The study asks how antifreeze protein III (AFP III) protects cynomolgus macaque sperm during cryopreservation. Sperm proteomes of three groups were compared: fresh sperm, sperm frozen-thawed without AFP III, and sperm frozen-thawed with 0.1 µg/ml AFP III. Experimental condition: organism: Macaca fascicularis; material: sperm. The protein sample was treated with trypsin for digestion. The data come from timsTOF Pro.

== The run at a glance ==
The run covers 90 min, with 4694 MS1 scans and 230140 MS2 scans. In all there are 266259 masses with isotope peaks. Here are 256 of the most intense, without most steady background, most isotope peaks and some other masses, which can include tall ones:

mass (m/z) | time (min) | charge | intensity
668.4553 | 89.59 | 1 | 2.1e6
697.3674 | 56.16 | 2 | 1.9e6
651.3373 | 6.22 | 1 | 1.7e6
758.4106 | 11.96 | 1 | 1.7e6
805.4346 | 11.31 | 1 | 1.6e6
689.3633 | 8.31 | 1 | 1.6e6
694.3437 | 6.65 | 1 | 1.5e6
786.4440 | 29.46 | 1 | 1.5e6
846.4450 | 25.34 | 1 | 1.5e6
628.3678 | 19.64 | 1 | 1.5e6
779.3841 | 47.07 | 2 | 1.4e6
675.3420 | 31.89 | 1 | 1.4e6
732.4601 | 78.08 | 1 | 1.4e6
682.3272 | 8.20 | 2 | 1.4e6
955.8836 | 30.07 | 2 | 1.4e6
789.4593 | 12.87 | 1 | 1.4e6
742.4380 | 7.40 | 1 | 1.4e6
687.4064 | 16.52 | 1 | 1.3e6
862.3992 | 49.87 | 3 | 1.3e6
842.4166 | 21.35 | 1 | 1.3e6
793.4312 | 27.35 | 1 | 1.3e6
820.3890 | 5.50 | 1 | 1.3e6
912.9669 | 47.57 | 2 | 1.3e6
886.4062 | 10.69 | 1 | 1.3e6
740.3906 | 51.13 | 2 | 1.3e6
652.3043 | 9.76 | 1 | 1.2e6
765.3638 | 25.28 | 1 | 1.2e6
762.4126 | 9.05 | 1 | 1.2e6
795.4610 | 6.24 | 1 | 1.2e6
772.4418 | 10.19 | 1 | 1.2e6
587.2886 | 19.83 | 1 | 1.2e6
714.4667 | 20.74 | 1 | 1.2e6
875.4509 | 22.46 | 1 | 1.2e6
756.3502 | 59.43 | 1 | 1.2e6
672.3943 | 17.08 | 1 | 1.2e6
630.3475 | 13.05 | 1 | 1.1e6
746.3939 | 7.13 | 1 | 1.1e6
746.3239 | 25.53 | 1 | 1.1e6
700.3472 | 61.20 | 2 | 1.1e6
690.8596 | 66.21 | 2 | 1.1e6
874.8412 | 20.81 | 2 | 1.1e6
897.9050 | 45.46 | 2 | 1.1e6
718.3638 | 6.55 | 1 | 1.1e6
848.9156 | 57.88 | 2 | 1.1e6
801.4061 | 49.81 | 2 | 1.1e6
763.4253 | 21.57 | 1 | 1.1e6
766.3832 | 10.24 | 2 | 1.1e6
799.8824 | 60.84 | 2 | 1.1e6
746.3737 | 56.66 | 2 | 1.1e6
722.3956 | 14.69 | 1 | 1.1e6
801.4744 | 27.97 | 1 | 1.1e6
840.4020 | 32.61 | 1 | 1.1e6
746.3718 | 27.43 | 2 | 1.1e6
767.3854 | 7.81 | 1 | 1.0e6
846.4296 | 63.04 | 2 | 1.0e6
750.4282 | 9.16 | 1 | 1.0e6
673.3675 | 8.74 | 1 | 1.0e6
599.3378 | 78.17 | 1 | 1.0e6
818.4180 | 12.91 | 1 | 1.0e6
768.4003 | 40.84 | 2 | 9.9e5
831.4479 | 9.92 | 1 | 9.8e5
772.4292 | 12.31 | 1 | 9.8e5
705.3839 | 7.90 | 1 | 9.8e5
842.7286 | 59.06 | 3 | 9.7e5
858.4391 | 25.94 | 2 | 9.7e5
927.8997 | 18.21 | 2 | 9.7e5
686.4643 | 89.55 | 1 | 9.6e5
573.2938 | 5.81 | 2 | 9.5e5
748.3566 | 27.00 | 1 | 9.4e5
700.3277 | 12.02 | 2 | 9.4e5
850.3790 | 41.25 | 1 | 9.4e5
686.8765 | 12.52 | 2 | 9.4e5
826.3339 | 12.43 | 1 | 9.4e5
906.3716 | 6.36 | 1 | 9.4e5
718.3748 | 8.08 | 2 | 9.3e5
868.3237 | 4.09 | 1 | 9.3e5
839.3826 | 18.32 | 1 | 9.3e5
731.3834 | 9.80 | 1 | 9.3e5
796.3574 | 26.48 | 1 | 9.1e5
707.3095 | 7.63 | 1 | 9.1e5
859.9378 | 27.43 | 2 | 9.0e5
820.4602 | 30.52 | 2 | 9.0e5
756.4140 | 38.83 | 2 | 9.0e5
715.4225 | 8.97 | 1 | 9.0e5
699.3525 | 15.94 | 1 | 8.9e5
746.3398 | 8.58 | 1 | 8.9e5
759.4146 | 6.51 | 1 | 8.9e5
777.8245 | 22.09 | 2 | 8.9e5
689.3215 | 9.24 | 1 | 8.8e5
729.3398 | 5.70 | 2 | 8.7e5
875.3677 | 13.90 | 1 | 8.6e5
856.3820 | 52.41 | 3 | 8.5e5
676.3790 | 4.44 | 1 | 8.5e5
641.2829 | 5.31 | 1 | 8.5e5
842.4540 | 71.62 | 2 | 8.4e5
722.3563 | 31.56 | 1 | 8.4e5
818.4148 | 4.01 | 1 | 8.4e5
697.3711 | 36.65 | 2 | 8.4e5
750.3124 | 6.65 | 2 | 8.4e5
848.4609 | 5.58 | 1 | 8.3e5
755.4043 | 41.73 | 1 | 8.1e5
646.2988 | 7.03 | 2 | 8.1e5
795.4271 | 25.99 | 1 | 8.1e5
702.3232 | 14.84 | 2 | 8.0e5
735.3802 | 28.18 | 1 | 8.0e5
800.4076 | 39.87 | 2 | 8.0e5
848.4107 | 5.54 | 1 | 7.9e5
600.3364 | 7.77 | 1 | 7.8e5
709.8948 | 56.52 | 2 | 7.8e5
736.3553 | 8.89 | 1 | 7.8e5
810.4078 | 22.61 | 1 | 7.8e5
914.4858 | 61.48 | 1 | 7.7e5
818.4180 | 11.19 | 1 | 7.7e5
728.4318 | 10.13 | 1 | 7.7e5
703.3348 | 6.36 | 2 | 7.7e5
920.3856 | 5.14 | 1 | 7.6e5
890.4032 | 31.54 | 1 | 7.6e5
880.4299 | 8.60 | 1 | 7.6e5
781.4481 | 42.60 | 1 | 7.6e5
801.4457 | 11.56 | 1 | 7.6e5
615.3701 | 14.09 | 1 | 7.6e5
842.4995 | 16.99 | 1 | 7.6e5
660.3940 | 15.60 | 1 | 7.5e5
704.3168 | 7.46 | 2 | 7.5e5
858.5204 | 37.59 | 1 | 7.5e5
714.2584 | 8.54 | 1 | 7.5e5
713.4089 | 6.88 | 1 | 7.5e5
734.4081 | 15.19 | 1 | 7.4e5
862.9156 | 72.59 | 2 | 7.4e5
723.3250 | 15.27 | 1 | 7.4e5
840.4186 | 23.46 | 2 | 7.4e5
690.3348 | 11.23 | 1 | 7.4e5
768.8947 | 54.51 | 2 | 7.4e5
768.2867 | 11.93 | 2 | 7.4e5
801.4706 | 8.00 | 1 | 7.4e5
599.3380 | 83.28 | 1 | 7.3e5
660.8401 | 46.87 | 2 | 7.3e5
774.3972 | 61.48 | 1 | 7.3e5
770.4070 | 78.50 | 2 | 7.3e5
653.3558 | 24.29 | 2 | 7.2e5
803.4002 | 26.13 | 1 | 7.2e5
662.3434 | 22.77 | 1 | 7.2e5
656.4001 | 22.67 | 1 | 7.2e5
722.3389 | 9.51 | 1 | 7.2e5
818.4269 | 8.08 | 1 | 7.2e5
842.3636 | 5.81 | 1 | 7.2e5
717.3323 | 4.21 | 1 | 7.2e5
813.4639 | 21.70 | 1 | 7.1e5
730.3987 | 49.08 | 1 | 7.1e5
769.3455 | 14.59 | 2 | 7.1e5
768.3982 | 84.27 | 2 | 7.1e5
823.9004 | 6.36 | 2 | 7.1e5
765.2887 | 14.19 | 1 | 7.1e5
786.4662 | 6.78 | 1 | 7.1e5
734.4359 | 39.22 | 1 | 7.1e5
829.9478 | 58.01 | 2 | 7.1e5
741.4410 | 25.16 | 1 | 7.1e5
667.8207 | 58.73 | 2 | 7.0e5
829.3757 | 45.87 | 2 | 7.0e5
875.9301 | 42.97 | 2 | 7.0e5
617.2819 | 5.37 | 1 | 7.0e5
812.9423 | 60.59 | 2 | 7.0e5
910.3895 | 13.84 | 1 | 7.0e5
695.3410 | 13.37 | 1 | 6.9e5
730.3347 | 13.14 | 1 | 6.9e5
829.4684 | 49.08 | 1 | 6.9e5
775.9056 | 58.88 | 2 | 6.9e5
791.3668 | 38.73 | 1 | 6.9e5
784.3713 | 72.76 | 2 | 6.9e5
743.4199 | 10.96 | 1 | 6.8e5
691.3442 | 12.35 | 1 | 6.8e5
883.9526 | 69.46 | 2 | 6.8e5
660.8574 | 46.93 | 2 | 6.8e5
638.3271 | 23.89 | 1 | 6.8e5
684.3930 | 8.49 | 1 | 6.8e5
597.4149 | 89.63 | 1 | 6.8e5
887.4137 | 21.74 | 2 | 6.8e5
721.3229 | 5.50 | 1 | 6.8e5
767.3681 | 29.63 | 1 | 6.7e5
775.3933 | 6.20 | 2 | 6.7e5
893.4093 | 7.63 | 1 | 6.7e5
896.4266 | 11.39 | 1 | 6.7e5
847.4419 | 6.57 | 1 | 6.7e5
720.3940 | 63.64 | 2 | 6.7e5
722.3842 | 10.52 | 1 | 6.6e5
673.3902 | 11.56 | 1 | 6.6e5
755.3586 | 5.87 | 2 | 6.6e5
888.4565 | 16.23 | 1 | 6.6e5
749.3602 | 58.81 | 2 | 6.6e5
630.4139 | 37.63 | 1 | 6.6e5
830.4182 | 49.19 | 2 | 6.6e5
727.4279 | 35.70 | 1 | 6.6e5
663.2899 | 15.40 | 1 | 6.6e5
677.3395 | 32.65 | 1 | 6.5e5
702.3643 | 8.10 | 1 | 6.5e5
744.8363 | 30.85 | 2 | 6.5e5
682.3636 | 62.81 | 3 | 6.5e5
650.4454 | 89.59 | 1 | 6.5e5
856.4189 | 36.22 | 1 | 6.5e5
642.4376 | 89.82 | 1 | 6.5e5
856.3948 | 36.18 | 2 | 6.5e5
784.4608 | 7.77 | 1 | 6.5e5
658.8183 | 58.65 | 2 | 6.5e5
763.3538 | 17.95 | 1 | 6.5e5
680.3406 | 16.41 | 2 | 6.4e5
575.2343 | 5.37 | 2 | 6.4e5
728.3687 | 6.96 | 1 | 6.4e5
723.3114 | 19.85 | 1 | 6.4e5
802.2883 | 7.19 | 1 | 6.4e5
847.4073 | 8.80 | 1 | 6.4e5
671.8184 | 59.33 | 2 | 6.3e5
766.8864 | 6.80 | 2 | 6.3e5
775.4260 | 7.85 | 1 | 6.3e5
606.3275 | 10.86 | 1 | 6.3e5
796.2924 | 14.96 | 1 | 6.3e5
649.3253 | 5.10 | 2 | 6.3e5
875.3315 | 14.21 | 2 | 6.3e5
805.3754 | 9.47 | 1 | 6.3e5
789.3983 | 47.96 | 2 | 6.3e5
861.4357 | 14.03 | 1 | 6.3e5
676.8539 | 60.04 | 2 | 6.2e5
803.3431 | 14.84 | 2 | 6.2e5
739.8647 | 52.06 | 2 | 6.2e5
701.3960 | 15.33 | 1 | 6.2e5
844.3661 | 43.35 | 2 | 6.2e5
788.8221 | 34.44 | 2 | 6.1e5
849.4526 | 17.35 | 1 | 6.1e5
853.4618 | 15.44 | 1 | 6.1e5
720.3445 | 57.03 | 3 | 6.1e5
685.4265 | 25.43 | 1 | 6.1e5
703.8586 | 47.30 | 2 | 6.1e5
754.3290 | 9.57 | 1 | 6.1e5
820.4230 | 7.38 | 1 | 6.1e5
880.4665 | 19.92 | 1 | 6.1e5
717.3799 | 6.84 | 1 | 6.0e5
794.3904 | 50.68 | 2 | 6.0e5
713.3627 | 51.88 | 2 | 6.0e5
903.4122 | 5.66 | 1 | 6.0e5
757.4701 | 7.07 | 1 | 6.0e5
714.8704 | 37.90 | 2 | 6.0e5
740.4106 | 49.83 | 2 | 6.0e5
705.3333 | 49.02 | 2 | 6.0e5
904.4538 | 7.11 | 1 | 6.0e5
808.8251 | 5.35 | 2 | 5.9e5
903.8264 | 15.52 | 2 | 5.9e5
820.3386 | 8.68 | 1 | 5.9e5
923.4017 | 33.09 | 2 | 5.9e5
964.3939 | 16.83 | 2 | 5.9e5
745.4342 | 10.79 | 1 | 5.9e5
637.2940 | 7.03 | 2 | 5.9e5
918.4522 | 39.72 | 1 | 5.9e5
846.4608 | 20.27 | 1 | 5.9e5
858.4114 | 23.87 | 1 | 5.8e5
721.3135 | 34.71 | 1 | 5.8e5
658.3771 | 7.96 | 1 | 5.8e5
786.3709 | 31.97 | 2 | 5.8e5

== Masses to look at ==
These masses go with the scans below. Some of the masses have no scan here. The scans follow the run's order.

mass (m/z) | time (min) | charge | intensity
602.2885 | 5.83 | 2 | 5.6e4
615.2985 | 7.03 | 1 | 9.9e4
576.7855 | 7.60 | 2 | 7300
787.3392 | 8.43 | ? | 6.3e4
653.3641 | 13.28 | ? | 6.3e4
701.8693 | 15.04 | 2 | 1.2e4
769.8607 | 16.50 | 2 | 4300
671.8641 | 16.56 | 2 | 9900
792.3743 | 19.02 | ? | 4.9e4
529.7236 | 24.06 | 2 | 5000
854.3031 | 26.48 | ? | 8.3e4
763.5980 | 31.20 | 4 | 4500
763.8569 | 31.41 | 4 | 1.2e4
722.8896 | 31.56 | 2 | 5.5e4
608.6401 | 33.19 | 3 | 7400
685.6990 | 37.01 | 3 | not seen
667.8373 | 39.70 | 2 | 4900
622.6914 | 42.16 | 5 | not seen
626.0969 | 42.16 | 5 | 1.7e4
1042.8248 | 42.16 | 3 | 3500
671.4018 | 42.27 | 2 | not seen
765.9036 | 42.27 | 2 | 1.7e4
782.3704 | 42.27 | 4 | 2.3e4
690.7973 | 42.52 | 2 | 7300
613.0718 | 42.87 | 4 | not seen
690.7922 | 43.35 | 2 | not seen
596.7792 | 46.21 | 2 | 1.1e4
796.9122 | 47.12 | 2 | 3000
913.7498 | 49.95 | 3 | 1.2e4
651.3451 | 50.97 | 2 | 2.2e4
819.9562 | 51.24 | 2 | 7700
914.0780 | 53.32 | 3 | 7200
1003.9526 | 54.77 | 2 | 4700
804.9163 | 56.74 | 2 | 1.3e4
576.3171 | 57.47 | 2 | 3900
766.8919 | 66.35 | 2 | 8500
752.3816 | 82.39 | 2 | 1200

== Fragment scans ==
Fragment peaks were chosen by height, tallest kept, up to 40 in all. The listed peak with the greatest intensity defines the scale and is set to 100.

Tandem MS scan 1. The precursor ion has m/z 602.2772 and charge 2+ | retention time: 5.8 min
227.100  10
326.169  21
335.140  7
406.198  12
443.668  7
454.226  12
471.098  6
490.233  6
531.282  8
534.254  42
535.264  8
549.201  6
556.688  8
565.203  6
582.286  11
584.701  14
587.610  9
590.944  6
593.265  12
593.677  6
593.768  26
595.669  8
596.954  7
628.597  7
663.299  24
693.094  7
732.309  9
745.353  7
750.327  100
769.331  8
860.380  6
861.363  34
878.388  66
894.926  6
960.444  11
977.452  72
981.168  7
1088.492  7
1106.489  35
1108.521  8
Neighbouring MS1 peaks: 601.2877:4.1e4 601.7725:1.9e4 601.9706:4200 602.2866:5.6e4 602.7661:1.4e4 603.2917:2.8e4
Interpreted peaks: 227.100 [b2], 326.169 [b3], 406.198 [y4], 454.226 [b4], 534.254 [y5], 593.265 [precursor-H2O(2+)], 593.768 [precursor-NH3(2+)], 663.299 [y6], 732.309 [y7-H2O], 750.327 [y7], 860.380 [y8-H2O], 861.363 [y8-NH3], 878.388 [y8], 960.444 [y9-NH3], 977.452 [y9], 1088.492 [y10-H2O], 1106.489 [y10]
Assignment: PEVQSEQSSGR
How sure: 99%
Also possible: none

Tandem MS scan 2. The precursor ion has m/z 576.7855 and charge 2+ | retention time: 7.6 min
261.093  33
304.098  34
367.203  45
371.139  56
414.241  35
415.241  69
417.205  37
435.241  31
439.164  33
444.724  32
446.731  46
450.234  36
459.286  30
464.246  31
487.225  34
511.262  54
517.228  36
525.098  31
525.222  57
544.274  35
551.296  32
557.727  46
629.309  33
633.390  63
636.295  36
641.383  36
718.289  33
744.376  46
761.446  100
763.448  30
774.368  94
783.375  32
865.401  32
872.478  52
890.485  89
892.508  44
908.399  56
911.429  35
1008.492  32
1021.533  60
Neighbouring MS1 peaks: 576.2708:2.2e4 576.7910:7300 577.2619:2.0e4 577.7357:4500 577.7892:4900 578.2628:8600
Interpreted peaks: 511.262 [y9(2+)], 633.390 [y6], 718.289 [b6-NH3], 761.446 [y7], 872.478 [y8-H2O], 890.485 [y8], 1021.533 [y9]
Assignment: MMEQKSTAVK
How sure: 90%
Also possible: none

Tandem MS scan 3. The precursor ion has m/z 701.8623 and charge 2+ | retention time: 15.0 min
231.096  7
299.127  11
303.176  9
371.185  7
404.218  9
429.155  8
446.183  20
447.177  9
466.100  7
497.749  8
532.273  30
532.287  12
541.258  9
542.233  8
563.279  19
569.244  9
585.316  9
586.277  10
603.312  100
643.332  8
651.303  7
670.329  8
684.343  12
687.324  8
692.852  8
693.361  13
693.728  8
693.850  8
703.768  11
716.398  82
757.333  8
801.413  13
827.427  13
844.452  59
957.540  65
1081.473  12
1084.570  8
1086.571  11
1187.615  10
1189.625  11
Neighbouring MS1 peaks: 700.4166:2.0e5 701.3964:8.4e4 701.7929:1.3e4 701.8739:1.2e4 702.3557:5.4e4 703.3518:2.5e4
Interpreted peaks: 231.096 [int TE], 299.127 [b3-H2O], 303.176 [y2], 404.218 [y3], 429.155 [b4-NH3], 446.183 [b4], 532.287 [y4], 541.258 [b5-H2O], 542.233 [b5-NH3], 585.316 [y5-H2O], 586.277 [y5-NH3], 603.312 [y5], 687.324 [b6], 692.852 [precursor-H2O(2+)], 693.361 [precursor-NH3(2+)], 716.398 [y6], 827.427 [y7-NH3], 844.452 [y7], 957.540 [y8], 1086.571 [y9], 1187.615 [y10]
Assignment: TNTELQIAQTQR
How sure: 99%
Also possible: none

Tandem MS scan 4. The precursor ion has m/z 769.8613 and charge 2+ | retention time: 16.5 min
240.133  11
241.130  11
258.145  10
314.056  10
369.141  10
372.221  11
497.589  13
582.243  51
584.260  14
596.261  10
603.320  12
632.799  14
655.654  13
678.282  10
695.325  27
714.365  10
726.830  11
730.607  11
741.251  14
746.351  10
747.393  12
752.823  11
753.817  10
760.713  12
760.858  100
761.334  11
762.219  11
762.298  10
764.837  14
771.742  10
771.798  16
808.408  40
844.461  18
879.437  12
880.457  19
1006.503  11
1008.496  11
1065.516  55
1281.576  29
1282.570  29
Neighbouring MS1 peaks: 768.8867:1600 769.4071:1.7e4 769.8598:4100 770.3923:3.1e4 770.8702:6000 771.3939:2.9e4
Interpreted peaks: 240.133 [b2-H2O], 582.243 [y4], 695.325 [y5], 760.858 [precursor-H2O(2+)], 808.408 [y6], 879.437 [y7], 1281.576 [y11], 1282.570 [y11 iso1]
Assignment: EKSEGEALLYEDR
How sure: 99%
Also possible: none

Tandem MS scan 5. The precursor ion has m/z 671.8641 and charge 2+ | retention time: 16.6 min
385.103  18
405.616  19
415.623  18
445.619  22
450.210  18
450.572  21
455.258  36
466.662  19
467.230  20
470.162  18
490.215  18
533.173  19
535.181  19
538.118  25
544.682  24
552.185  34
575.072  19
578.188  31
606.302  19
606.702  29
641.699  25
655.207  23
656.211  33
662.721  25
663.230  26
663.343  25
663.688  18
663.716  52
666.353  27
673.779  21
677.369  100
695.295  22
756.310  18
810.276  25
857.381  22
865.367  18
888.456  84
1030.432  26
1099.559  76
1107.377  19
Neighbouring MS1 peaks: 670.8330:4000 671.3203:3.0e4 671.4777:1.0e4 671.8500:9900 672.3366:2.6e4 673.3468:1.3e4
Interpreted peaks: 450.210 [b3-NH3], 455.258 [y4], 467.230 [b3], 663.343 [precursor-NH3(2+)], 666.353 [y6], 677.369 [b5], 888.456 [b7], 1099.559 [b9]
Assignment: FYRPIPNPNPK
How sure: 55%
Also possible: none

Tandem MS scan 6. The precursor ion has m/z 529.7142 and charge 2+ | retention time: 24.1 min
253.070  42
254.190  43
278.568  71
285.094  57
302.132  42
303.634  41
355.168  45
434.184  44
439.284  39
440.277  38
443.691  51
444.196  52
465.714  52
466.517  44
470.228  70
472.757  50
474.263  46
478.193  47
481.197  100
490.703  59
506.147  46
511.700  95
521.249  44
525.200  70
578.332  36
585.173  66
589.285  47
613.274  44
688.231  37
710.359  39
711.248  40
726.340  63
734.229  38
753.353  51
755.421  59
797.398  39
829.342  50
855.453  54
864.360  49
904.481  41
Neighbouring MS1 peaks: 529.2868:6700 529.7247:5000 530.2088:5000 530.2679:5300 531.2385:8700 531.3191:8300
Interpreted peaks: 355.168 [y6-NH3(2+)], 443.691 [y7(2+)], 444.196 [y7(2+) iso1], 474.263 [y4], 585.173 [b5], 589.285 [y5], 726.340 [y6]
Assignment: GDC[+57.0215]HDLDAR
How sure: 98%
Also possible: none

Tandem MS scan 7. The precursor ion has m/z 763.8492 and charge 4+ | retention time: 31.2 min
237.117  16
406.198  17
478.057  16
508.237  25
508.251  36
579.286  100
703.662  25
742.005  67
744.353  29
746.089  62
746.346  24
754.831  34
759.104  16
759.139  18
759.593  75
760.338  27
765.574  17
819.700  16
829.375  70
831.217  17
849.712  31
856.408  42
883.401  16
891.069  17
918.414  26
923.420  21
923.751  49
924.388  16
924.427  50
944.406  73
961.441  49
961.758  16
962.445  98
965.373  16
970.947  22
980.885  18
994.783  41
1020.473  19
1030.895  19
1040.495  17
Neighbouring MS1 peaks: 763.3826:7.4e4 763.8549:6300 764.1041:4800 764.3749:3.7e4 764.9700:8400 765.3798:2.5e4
Interpreted peaks: 508.251 [y4], 579.286 [y5], 759.104 [precursor-H2O(4+)], 829.375 [y7], 891.069 [y23(3+)], 923.420 [y24(3+)], 923.751 [y24(3+) iso1], 944.406 [y8], 961.441 [b18(2+)], 961.758 [y25(3+)]
Assignment: APDPSLC[+57.0215]HHNLRPTGGPNWDSYATTMR isolated at M+1
How sure: 35%
Also possible: none

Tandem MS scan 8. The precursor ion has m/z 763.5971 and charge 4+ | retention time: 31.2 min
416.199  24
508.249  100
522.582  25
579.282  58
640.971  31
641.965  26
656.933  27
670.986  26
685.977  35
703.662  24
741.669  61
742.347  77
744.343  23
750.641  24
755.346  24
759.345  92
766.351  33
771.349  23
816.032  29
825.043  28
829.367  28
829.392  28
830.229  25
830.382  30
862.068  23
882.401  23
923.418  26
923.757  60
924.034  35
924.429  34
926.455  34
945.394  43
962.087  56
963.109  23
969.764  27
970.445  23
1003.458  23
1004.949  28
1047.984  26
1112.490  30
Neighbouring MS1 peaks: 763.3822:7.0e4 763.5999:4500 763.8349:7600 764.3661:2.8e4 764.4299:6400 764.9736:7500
Interpreted peaks: 508.249 [y4], 579.282 [y5], 741.669 [b20(3+)], 742.347 [y6], 759.345 [precursor-NH3(4+)], 825.043 [b22(3+)], 829.392 [y7], 862.068 [y22(3+)], 882.401 [b24(3+)], 923.418 [y24(3+)], 923.757 [y24(3+) iso1], 1112.490 [y9-H2O]
Assignment: APDPSLC[+57.0215]HHNLRPTGGPNWDSYATTMR
How sure: 90%
Also possible: none

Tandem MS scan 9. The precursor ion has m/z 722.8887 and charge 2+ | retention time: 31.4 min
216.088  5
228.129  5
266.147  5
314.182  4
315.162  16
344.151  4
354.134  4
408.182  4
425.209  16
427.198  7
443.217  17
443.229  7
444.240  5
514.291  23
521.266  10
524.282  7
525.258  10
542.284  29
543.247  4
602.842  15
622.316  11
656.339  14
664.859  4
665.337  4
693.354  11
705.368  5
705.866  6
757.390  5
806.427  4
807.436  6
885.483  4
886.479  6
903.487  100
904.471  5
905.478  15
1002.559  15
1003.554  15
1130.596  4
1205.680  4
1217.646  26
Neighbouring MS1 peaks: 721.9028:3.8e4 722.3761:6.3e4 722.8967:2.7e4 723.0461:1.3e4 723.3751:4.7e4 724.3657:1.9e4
Interpreted peaks: 228.129 [b2], 315.162 [b3], 344.151 [int QSQ], 425.209 [b4-H2O], 443.217 [b4], 514.291 [a5], 521.266 [y4], 524.282 [b5-H2O], 525.258 [b5-NH3], 542.284 [b5], 622.316 [y5], 656.339 [int PLATC[+57.0215]L], 693.354 [y6], 806.427 [b8-NH3], 885.483 [y8-H2O], 903.487 [y8], 1002.559 [y9], 1003.554 [y9 iso1], 1130.596 [y10], 1217.646 [y11]
Assignment: VQSQVPLATC[+57.0215]LTK
How sure: 99%
Also possible: none

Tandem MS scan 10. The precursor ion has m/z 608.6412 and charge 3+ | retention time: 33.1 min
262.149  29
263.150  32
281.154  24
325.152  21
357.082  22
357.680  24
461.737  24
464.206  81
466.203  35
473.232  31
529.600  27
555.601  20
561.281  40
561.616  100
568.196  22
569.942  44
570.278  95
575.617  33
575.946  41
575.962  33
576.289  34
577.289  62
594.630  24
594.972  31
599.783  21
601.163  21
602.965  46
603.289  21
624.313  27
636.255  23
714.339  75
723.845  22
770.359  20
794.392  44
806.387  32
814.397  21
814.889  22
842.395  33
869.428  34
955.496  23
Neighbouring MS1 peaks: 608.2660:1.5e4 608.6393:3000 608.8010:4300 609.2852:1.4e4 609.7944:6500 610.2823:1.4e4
Interpreted peaks: 262.149 [y2], 357.680 [y6(2+)], 464.206 [y4], 575.617 [y15(3+)], 575.946 [y15(3+) iso1], 576.289 [y10-H2O(2+)], 577.289 [y5], 602.965 [precursor-NH3(3+)], 624.313 [b11(2+)], 714.339 [y6], 770.359 [b7], 814.397 [y14(2+)], 842.395 [y7], 869.428 [b8], 955.496 [y8]
Assignment: VPGK[+43.0058]ETDVLQHLSDSR
How sure: 40%
Also possible: [+43.0058]-VPGKETDVLQHLSDSR (10%)

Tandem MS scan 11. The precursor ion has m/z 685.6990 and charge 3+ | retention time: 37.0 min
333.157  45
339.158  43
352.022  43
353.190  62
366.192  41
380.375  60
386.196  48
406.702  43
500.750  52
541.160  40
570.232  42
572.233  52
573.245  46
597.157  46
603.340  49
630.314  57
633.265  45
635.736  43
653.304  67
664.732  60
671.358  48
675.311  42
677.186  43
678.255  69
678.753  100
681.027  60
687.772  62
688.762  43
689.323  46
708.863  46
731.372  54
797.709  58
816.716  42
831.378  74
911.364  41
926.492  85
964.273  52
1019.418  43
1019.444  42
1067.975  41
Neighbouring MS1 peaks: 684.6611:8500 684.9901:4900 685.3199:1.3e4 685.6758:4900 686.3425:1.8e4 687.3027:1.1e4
Interpreted peaks: none
Assignment: none found

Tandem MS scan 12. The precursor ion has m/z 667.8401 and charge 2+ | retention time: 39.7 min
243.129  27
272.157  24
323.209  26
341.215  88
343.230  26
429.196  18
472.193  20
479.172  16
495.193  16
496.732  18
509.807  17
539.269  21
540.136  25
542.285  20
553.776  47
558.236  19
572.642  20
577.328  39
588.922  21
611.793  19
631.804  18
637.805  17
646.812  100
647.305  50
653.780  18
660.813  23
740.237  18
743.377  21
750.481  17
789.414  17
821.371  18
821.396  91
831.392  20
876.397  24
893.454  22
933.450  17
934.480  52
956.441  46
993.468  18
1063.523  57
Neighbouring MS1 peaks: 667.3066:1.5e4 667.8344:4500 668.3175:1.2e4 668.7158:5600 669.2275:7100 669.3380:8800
Interpreted peaks: 272.157 [b3], 343.230 [y3], 429.196 [int LDEA], 479.172 [int DEAY], 577.328 [y5], 821.396 [y7], 934.480 [y8], 1063.523 [y9]
Assignment: SALELDEAYVPK
How sure: 90%
Also possible: none

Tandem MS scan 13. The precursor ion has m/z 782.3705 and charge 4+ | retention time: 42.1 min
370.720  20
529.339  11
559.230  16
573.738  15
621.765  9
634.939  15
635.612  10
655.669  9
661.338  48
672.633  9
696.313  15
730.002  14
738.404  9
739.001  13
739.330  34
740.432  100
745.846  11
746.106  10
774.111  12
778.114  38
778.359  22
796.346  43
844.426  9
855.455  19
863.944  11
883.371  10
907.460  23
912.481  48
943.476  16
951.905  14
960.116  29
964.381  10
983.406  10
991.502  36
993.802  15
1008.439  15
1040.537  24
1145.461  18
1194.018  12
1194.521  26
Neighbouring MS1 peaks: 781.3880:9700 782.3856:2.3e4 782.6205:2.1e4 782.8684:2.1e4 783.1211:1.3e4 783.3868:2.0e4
Interpreted peaks: 370.720 [y6(2+)], 529.339 [y4], 621.765 [b10(2+)], 634.939 [b16(3+)], 661.338 [y18(3+)], 672.633 [b17(3+)], 696.313 [b18(3+)], 739.001 [b19(3+)], 740.432 [y6], 778.114 [precursor-NH3(4+)], 778.359 [precursor-NH3(4+) iso1], 796.346 [b21(3+)], 855.455 [y7], 863.944 [y15(2+)], 883.371 [b15(2+)], 907.460 [y16(2+)], 912.481 [y8], 951.905 [b16(2+)], 960.116 [y25(3+)], 964.381 [b8-H2O], 991.502 [y18(2+)], 993.802 [y26(3+)], 1008.439 [b17(2+)], 1040.537 [y9], 1145.461 [b9], 1194.018 [b21(2+)], 1194.521 [b21(2+) iso1]
Assignment: FTSTC[+57.0215]HFTYPASHDLHLAQGDPNQLLR
How sure: 99%
Also possible: none

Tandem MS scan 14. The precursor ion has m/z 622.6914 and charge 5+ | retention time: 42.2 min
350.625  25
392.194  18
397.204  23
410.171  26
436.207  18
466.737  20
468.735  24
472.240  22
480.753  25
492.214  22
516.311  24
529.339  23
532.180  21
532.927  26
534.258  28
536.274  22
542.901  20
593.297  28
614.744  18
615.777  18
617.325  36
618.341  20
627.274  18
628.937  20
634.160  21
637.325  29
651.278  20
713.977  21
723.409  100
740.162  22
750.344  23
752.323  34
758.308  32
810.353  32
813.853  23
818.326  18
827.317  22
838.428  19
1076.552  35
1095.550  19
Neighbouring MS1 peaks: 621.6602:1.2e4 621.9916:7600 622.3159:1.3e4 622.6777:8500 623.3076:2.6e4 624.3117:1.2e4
Interpreted peaks: none
Assignment: unassigned

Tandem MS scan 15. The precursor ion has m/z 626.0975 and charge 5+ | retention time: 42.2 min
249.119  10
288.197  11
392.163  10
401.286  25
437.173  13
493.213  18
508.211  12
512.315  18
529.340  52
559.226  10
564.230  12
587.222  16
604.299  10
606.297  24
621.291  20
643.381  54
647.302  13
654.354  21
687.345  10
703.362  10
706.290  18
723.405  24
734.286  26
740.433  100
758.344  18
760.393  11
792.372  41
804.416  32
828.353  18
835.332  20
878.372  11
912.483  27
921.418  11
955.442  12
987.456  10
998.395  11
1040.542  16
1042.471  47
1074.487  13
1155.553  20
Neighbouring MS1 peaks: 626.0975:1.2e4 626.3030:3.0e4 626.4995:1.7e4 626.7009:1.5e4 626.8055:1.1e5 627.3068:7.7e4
Same neutral mass as scan 13, at another charge and at about the same time. The peaks in common include scan 13's y4, y6, y8 and y9.
Interpreted peaks: 249.119 [b2], 288.197 [y2], 401.286 [y3], 508.211 [int PASHD], 512.315 [y4-NH3], 529.340 [y4], 564.230 [b9-H2O(2+)], 621.291 [int PASHDL], 643.381 [y5], 706.290 [a6], 723.405 [y6-NH3], 734.286 [b6], 740.433 [y6], 912.483 [y8], 1040.542 [y9]
Assignment: FTSTC[+57.0215]HFTYPASHDLHLAQGDPNQLLR
How sure: 90%
Also possible: none

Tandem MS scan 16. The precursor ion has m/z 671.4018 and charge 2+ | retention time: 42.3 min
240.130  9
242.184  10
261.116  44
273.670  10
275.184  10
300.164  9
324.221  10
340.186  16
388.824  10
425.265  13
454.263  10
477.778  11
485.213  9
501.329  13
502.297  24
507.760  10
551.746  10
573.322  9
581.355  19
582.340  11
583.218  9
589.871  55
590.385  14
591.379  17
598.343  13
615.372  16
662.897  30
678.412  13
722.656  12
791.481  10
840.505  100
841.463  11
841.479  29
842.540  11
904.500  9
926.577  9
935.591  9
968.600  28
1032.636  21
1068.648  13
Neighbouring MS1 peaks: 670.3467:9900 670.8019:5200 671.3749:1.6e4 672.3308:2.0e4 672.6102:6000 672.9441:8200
Interpreted peaks: 242.184 [int LK], 261.116 [b2], 477.778 [b8(2+)], 501.329 [y4], 502.297 [b4], 581.355 [y10-NH3(2+)], 589.871 [y10(2+)], 598.343 [b10(2+)], 662.897 [precursor-NH3(2+)], 678.412 [int PLKPEI], 840.505 [y7], 841.479 [b7], 968.600 [y8]
Assignment: YPLKPEIILQK
How sure: 99%
Also possible: none

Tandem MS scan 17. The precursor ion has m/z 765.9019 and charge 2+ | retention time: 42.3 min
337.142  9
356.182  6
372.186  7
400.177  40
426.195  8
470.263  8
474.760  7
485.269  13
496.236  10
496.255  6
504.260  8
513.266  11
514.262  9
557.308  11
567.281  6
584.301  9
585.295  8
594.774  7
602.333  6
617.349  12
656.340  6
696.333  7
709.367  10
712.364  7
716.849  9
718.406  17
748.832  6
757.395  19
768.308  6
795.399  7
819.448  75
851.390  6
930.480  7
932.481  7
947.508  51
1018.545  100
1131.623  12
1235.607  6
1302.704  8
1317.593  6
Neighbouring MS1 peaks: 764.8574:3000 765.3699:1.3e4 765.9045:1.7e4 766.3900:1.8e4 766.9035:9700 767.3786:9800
Interpreted peaks: 372.186 [a4], 400.177 [b4], 485.269 [a5], 496.236 [b5-NH3], 513.266 [b5], 557.308 [y10-H2O(2+)], 567.281 [b6-NH3], 584.301 [b6], 617.349 [y5], 709.367 [y13(2+)], 712.364 [b7], 718.406 [y6], 757.395 [precursor-NH3(2+)], 795.399 [b8-H2O], 819.448 [y7], 930.480 [y8-NH3], 947.508 [y8], 1018.545 [y9], 1131.623 [y10], 1302.704 [y12]
Assignment: IDGNIAQTTLDITR
How sure: 99%
Also possible: none

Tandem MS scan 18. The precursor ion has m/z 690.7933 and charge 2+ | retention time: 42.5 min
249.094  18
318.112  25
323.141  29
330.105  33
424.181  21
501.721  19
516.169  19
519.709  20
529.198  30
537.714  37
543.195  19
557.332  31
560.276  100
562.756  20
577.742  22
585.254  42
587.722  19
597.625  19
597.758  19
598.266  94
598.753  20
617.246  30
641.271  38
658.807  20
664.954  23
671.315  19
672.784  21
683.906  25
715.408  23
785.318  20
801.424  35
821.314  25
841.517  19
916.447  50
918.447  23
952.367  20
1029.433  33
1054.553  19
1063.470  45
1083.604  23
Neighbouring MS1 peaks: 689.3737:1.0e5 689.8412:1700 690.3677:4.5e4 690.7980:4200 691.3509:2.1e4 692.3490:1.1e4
Interpreted peaks: 318.112 [b3], 516.169 [b5-CH4SO], 543.195 [b10-NH3(2+)], 560.276 [y5], 597.758 [y10(2+)], 671.315 [y6-NH3], 801.424 [y7], 821.314 [b7], 916.447 [y8], 1063.470 [y9]
Assignment: GEMM[+15.9949]DLQHGSLF
How sure: 80%
Also possible: none

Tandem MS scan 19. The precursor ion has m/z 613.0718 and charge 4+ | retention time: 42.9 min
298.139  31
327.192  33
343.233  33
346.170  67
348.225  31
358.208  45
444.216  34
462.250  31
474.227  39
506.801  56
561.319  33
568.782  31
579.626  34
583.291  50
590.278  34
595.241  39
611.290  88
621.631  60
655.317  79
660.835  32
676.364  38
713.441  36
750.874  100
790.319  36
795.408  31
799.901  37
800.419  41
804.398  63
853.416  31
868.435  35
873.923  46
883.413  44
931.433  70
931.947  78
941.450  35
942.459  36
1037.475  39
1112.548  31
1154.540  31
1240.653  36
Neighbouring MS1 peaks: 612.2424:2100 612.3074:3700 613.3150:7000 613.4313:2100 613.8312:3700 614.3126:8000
Interpreted peaks: 358.208 [b6(2+)], 462.250 [y4], 561.319 [y5], 621.631 [y16(3+)], 655.317 [y17(3+)], 750.874 [y13(2+)], 804.398 [y7], 931.947 [y16(2+)], 941.450 [y8], 942.459 [y8 iso1], 1240.653 [y11-H2O]
Assignment: KLPFTQHPEIFGLHENVDISK
How sure: 90%
Also possible: none

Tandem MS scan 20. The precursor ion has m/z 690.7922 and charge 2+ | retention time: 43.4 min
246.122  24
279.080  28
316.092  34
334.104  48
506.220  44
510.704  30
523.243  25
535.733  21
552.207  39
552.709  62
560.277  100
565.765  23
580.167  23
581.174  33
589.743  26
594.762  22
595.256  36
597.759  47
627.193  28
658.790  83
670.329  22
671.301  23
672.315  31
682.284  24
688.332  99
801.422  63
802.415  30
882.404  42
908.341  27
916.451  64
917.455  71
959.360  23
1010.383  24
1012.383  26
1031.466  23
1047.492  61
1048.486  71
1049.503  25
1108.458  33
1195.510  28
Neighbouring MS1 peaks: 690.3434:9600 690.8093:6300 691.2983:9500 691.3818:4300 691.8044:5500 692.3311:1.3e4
Interpreted peaks: 316.092 [b3-H2O], 334.104 [b3], 560.277 [y5], 565.765 [y10-CH4SO(2+)], 580.167 [b5], 597.759 [y10(2+)], 670.329 [y6-H2O], 671.301 [y6-NH3], 682.284 [precursor-NH3(2+)], 688.332 [y6], 801.422 [y7], 916.451 [y8], 917.455 [y8 iso1], 1047.492 [y9]
Assignment: GEM[+15.9949]MDLQHGSLF
How sure: 99%
Also possible: none

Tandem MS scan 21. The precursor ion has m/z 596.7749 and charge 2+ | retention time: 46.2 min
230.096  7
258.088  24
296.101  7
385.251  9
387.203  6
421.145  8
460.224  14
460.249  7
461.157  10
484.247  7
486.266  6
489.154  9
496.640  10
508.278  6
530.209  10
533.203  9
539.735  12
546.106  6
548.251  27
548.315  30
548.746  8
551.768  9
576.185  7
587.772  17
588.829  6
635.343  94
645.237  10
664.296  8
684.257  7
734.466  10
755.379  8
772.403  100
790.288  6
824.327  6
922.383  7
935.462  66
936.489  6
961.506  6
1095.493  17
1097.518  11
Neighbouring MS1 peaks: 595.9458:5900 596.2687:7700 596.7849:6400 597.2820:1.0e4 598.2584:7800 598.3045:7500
Interpreted peaks: 230.096 [a2], 258.088 [b2], 385.251 [y3], 421.145 [b3], 461.157 [int C[+57.0215]YH], 539.735 [y8-NH3(2+)], 548.251 [y8(2+)], 548.315 [y4], 587.772 [precursor-H2O(2+)], 635.343 [y5], 645.237 [b5], 755.379 [y6-NH3], 772.403 [y6], 790.288 [b6-H2O], 935.462 [y7], 1095.493 [y8]
Assignment: PC[+57.0215]YHSYLPR
How sure: 99%
Also possible: none

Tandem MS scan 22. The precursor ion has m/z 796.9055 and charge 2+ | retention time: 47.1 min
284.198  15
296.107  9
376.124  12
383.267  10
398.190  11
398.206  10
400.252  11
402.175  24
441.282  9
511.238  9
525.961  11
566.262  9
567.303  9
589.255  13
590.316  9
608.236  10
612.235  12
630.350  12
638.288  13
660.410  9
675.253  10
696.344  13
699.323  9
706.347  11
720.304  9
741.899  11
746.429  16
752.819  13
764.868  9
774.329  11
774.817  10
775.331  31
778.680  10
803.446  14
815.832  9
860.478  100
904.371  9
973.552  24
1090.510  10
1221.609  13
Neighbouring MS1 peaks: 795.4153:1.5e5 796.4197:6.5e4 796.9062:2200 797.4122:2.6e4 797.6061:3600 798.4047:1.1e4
Interpreted peaks: 402.175 [b4], 696.344 [y14-NH3(2+)], 746.429 [y7], 860.478 [y9], 973.552 [y10]
Assignment: ALGC[+57.0215]SMLGGSLNTALK
How sure: 65%
Also possible: none

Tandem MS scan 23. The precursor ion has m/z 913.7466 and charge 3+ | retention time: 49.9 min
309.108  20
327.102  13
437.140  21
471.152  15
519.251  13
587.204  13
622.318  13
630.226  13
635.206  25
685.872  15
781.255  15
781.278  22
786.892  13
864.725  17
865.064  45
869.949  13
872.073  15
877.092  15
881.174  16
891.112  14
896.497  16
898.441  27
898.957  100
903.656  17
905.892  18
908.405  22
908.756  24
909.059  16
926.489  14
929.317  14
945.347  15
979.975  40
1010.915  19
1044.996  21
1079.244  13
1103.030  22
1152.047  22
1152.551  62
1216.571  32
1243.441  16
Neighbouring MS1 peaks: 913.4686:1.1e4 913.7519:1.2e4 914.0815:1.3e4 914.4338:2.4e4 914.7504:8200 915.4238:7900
Interpreted peaks: 437.140 [b3], 635.206 [b5-NH3], 781.278 [b6], 864.725 [y22(3+)], 865.064 [y22(3+) iso1], 869.949 [y15(2+)], 898.441 [y16(2+)], 979.975 [y17(2+)], 1152.047 [y20(2+)], 1216.571 [y21(2+)]
Assignment: FC[+57.0215]ETNEYGGNSLSKPC[+57.0215]IFPSIYR
How sure: 60%
Also possible: none

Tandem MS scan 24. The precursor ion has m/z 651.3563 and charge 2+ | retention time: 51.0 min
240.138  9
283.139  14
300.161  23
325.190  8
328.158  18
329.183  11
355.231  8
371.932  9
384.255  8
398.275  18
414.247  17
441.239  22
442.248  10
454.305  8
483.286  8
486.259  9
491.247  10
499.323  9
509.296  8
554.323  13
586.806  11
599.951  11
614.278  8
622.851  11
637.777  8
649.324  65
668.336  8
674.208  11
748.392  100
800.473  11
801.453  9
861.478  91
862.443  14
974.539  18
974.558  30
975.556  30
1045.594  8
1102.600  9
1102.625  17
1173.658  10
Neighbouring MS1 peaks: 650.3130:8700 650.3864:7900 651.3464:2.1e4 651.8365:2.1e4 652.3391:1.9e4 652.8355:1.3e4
Interpreted peaks: 328.158 [b5], 355.231 [int GALL], 441.239 [b6], 486.259 [y4], 491.247 [int LVYD], 554.323 [b7], 622.851 [y12(2+)], 649.324 [y5], 748.392 [y6], 861.478 [y7], 974.558 [y8], 975.556 [y8 iso1], 1045.594 [y9], 1102.625 [y10], 1173.658 [y11]
Assignment: GAAGALLVYDIT[-18.0106]R
How sure: 55%
Also possible: GAAGALLVYD[-18.0106]ITR (35%)

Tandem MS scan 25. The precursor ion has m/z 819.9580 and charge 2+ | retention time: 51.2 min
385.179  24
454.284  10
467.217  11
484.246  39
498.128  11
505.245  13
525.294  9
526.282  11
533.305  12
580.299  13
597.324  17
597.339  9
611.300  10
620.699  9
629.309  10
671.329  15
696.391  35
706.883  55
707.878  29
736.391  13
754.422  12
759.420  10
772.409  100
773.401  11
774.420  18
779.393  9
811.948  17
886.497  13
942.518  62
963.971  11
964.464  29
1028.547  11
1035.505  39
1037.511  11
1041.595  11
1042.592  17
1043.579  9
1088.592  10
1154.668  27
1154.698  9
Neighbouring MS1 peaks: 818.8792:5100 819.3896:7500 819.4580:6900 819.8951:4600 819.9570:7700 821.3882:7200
Interpreted peaks: none
Assignment: none found

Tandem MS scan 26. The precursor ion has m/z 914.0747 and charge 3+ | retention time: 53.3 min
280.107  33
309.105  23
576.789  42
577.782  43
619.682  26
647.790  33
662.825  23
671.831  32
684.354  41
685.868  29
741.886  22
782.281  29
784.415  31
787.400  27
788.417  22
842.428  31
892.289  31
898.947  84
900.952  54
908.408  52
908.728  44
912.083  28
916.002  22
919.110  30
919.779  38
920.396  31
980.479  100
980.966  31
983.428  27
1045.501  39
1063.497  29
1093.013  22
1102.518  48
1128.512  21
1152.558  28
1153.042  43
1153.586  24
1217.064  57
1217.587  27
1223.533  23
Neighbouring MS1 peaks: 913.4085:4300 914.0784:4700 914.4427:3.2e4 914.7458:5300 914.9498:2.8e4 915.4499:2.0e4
Interpreted peaks: 280.107 [a2], 576.789 [y9(2+)], 684.354 [y11(2+)], 784.415 [y13(2+)], 898.947 [y16(2+)], 908.408 [precursor-NH3(3+)], 980.479 [y17(2+)], 1093.013 [y19-H2O(2+)], 1152.558 [y20(2+)], 1217.064 [y21(2+)]
Assignment: FC[+57.0215]ETNEYGGN[+0.9840]SLSKPC[+57.0215]IFPSIYR
How sure: 85%
Also possible: none

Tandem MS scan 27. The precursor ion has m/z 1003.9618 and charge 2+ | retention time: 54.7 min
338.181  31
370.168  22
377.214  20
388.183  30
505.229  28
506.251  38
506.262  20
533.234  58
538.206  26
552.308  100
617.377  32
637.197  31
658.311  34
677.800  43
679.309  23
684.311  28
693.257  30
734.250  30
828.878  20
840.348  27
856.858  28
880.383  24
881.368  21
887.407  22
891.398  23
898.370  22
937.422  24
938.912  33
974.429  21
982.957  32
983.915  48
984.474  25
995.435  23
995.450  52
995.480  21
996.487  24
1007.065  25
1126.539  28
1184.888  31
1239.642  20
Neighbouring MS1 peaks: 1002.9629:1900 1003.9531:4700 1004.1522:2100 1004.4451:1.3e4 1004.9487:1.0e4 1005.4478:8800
Interpreted peaks: 338.181 [y2], 370.168 [b3-H2O], 388.183 [b3], 533.234 [b4-H2O], 552.308 [y4], 693.257 [b5-H2O], 881.368 [b7], 887.407 [y14-NH3(2+)], 995.450 [precursor-NH3(2+)], 1126.539 [y9], 1239.642 [y10]
Assignment: ESK[+43.0058]YC[+57.0215]GLC[+57.0215]DSIVTIYR
How sure: 30%
Also possible: [+43.0058]-ESKYC[+57.0215]GLC[+57.0215]DSIVTIYR (5%)

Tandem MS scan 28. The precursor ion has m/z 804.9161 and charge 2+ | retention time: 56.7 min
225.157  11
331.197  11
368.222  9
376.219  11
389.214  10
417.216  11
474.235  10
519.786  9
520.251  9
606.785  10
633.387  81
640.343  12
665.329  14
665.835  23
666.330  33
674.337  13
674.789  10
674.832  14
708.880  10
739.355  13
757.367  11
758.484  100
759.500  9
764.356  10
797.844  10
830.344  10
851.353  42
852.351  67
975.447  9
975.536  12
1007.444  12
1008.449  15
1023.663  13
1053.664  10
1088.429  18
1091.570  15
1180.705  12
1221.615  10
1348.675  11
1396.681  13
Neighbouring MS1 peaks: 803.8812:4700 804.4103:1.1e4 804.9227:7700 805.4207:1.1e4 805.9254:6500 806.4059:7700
Interpreted peaks: 376.219 [b3], 758.484 [b6], 851.353 [y7], 1007.444 [y8], 1008.449 [y8 iso1], 1180.705 [b10], 1396.681 [y11]
Assignment: LVYLLRPPVESYC[+57.0215]
How sure: 80%
Also possible: none

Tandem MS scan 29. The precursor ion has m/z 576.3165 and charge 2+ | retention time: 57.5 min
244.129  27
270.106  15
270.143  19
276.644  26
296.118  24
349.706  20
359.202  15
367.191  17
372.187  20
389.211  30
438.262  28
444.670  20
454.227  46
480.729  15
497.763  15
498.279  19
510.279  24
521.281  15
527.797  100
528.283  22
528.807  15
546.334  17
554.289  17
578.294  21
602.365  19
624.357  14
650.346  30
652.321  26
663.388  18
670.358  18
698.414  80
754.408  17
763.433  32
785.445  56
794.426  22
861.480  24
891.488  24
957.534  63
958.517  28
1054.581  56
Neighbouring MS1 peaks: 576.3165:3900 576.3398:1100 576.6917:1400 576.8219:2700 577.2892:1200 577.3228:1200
Interpreted peaks: 244.129 [y3-NH3], 270.143 [int PAT], 367.191 [b4], 372.187 [y4-NH3], 389.211 [y4], 454.227 [b5], 527.797 [y11(2+)], 650.346 [b7], 698.414 [y7], 763.433 [b8], 785.445 [y8], 891.488 [b9], 957.534 [y10], 1054.581 [y11]
Assignment: PPATSPVLQGGK
How sure: 99%
Also possible: none

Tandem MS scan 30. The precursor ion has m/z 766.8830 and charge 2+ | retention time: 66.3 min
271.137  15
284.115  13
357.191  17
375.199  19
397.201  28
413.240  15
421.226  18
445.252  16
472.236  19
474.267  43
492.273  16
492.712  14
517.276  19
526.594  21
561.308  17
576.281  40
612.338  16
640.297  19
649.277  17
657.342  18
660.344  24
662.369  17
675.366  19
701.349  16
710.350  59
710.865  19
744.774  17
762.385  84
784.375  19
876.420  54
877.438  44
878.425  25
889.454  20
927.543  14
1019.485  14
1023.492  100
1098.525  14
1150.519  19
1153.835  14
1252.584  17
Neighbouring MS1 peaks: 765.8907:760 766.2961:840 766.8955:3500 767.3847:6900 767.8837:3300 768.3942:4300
Interpreted peaks: 271.137 [int NVG], 375.199 [int LFN], 397.201 [b4], 445.252 [y4], 492.273 [b5-H2O], 576.281 [y5], 657.342 [b6], 675.366 [y6], 701.349 [y13-H2O(2+)], 710.350 [y13(2+)], 762.385 [y7], 876.420 [y8], 1023.492 [y9]
Assignment: LPADLFNSVMNVGR
How sure: 90%
Also possible: none

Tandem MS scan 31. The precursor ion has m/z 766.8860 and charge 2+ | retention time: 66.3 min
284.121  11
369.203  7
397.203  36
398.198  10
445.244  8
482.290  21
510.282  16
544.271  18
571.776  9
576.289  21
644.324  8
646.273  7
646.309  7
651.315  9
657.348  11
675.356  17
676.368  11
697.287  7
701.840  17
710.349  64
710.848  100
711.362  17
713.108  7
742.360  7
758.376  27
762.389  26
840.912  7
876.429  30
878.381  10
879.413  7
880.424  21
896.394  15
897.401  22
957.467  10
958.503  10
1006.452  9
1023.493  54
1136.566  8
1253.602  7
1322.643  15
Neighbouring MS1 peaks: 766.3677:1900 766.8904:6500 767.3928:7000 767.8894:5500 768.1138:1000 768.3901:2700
The same precursor as scan 30 and at about the same time. The peaks in common include scan 30's b6, y4, y5, y6, y7, y8, y9 and y13(2+).
Interpreted peaks: 284.121 [int PAD], 397.203 [b4], 445.244 [y4], 482.290 [a5], 510.282 [b5], 544.271 [int PADLF], 576.289 [y5], 657.348 [b6], 675.356 [y6], 701.840 [y13-NH3(2+)], 710.349 [y13(2+)], 710.848 [y13(2+) iso1], 758.376 [precursor-NH3(2+)], 762.389 [y7], 876.429 [y8], 1006.452 [y9-NH3], 1023.493 [y9], 1136.566 [y10], 1322.643 [y12]
Assignment: LPADLFNSVMNVGR
How sure: 99%
Also possible: none

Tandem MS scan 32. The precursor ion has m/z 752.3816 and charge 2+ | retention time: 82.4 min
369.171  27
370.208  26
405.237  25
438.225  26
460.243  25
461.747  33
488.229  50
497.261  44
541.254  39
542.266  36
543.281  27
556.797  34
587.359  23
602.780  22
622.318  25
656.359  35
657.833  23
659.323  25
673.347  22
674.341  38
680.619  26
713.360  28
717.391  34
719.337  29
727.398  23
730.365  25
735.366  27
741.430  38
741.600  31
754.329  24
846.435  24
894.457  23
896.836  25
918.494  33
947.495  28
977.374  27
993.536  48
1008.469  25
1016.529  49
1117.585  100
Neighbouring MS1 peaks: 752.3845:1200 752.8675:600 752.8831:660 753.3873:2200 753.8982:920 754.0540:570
Interpreted peaks: none
Assignment: unidentified

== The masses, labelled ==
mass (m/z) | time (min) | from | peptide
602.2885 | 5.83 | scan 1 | PEVQSEQSSGR
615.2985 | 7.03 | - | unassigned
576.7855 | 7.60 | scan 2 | MMEQKSTAVK
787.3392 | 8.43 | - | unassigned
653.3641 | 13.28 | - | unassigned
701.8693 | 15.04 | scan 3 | TNTELQIAQTQR
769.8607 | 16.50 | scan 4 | EKSEGEALLYEDR
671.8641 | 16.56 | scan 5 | FYRPIPNPNPK (uncertain)
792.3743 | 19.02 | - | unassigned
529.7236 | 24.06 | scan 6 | GDC[+57.0215]HDLDAR
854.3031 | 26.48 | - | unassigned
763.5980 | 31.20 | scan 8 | APDPSLC[+57.0215]HHNLRPTGGPNWDSYATTMR
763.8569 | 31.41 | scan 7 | APDPSLC[+57.0215]HHNLRPTGGPNWDSYATTMR isolated at M+1 (only a guess)
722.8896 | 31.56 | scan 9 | VQSQVPLATC[+57.0215]LTK
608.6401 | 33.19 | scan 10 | VPGK[+43.0058]ETDVLQHLSDSR (only a guess)
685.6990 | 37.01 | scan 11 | unassigned
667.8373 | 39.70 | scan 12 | SALELDEAYVPK
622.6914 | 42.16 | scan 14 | unassigned
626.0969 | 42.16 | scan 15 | FTSTC[+57.0215]HFTYPASHDLHLAQGDPNQLLR
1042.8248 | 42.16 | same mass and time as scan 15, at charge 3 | FTSTC[+57.0215]HFTYPASHDLHLAQGDPNQLLR
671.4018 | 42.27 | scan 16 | YPLKPEIILQK
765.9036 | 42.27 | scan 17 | IDGNIAQTTLDITR
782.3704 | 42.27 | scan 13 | FTSTC[+57.0215]HFTYPASHDLHLAQGDPNQLLR
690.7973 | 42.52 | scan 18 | GEMM[+15.9949]DLQHGSLF (uncertain)
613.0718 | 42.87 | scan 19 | KLPFTQHPEIFGLHENVDISK
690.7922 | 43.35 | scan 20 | GEM[+15.9949]MDLQHGSLF
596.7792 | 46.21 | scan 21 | PC[+57.0215]YHSYLPR
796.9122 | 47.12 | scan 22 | ALGC[+57.0215]SMLGGSLNTALK (uncertain)
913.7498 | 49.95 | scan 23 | FC[+57.0215]ETNEYGGNSLSKPC[+57.0215]IFPSIYR (uncertain)
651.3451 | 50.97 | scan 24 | GAAGALLVYDIT[-18.0106]R (site uncertain)
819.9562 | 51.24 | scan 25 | unassigned
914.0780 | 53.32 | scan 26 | FC[+57.0215]ETNEYGGN[+0.9840]SLSKPC[+57.0215]IFPSIYR
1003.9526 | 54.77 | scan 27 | ESK[+43.0058]YC[+57.0215]GLC[+57.0215]DSIVTIYR (only a guess)
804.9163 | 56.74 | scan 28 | LVYLLRPPVESYC[+57.0215] (uncertain)
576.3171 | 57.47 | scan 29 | PPATSPVLQGGK
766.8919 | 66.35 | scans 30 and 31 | LPADLFNSVMNVGR
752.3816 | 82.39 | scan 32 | unassigned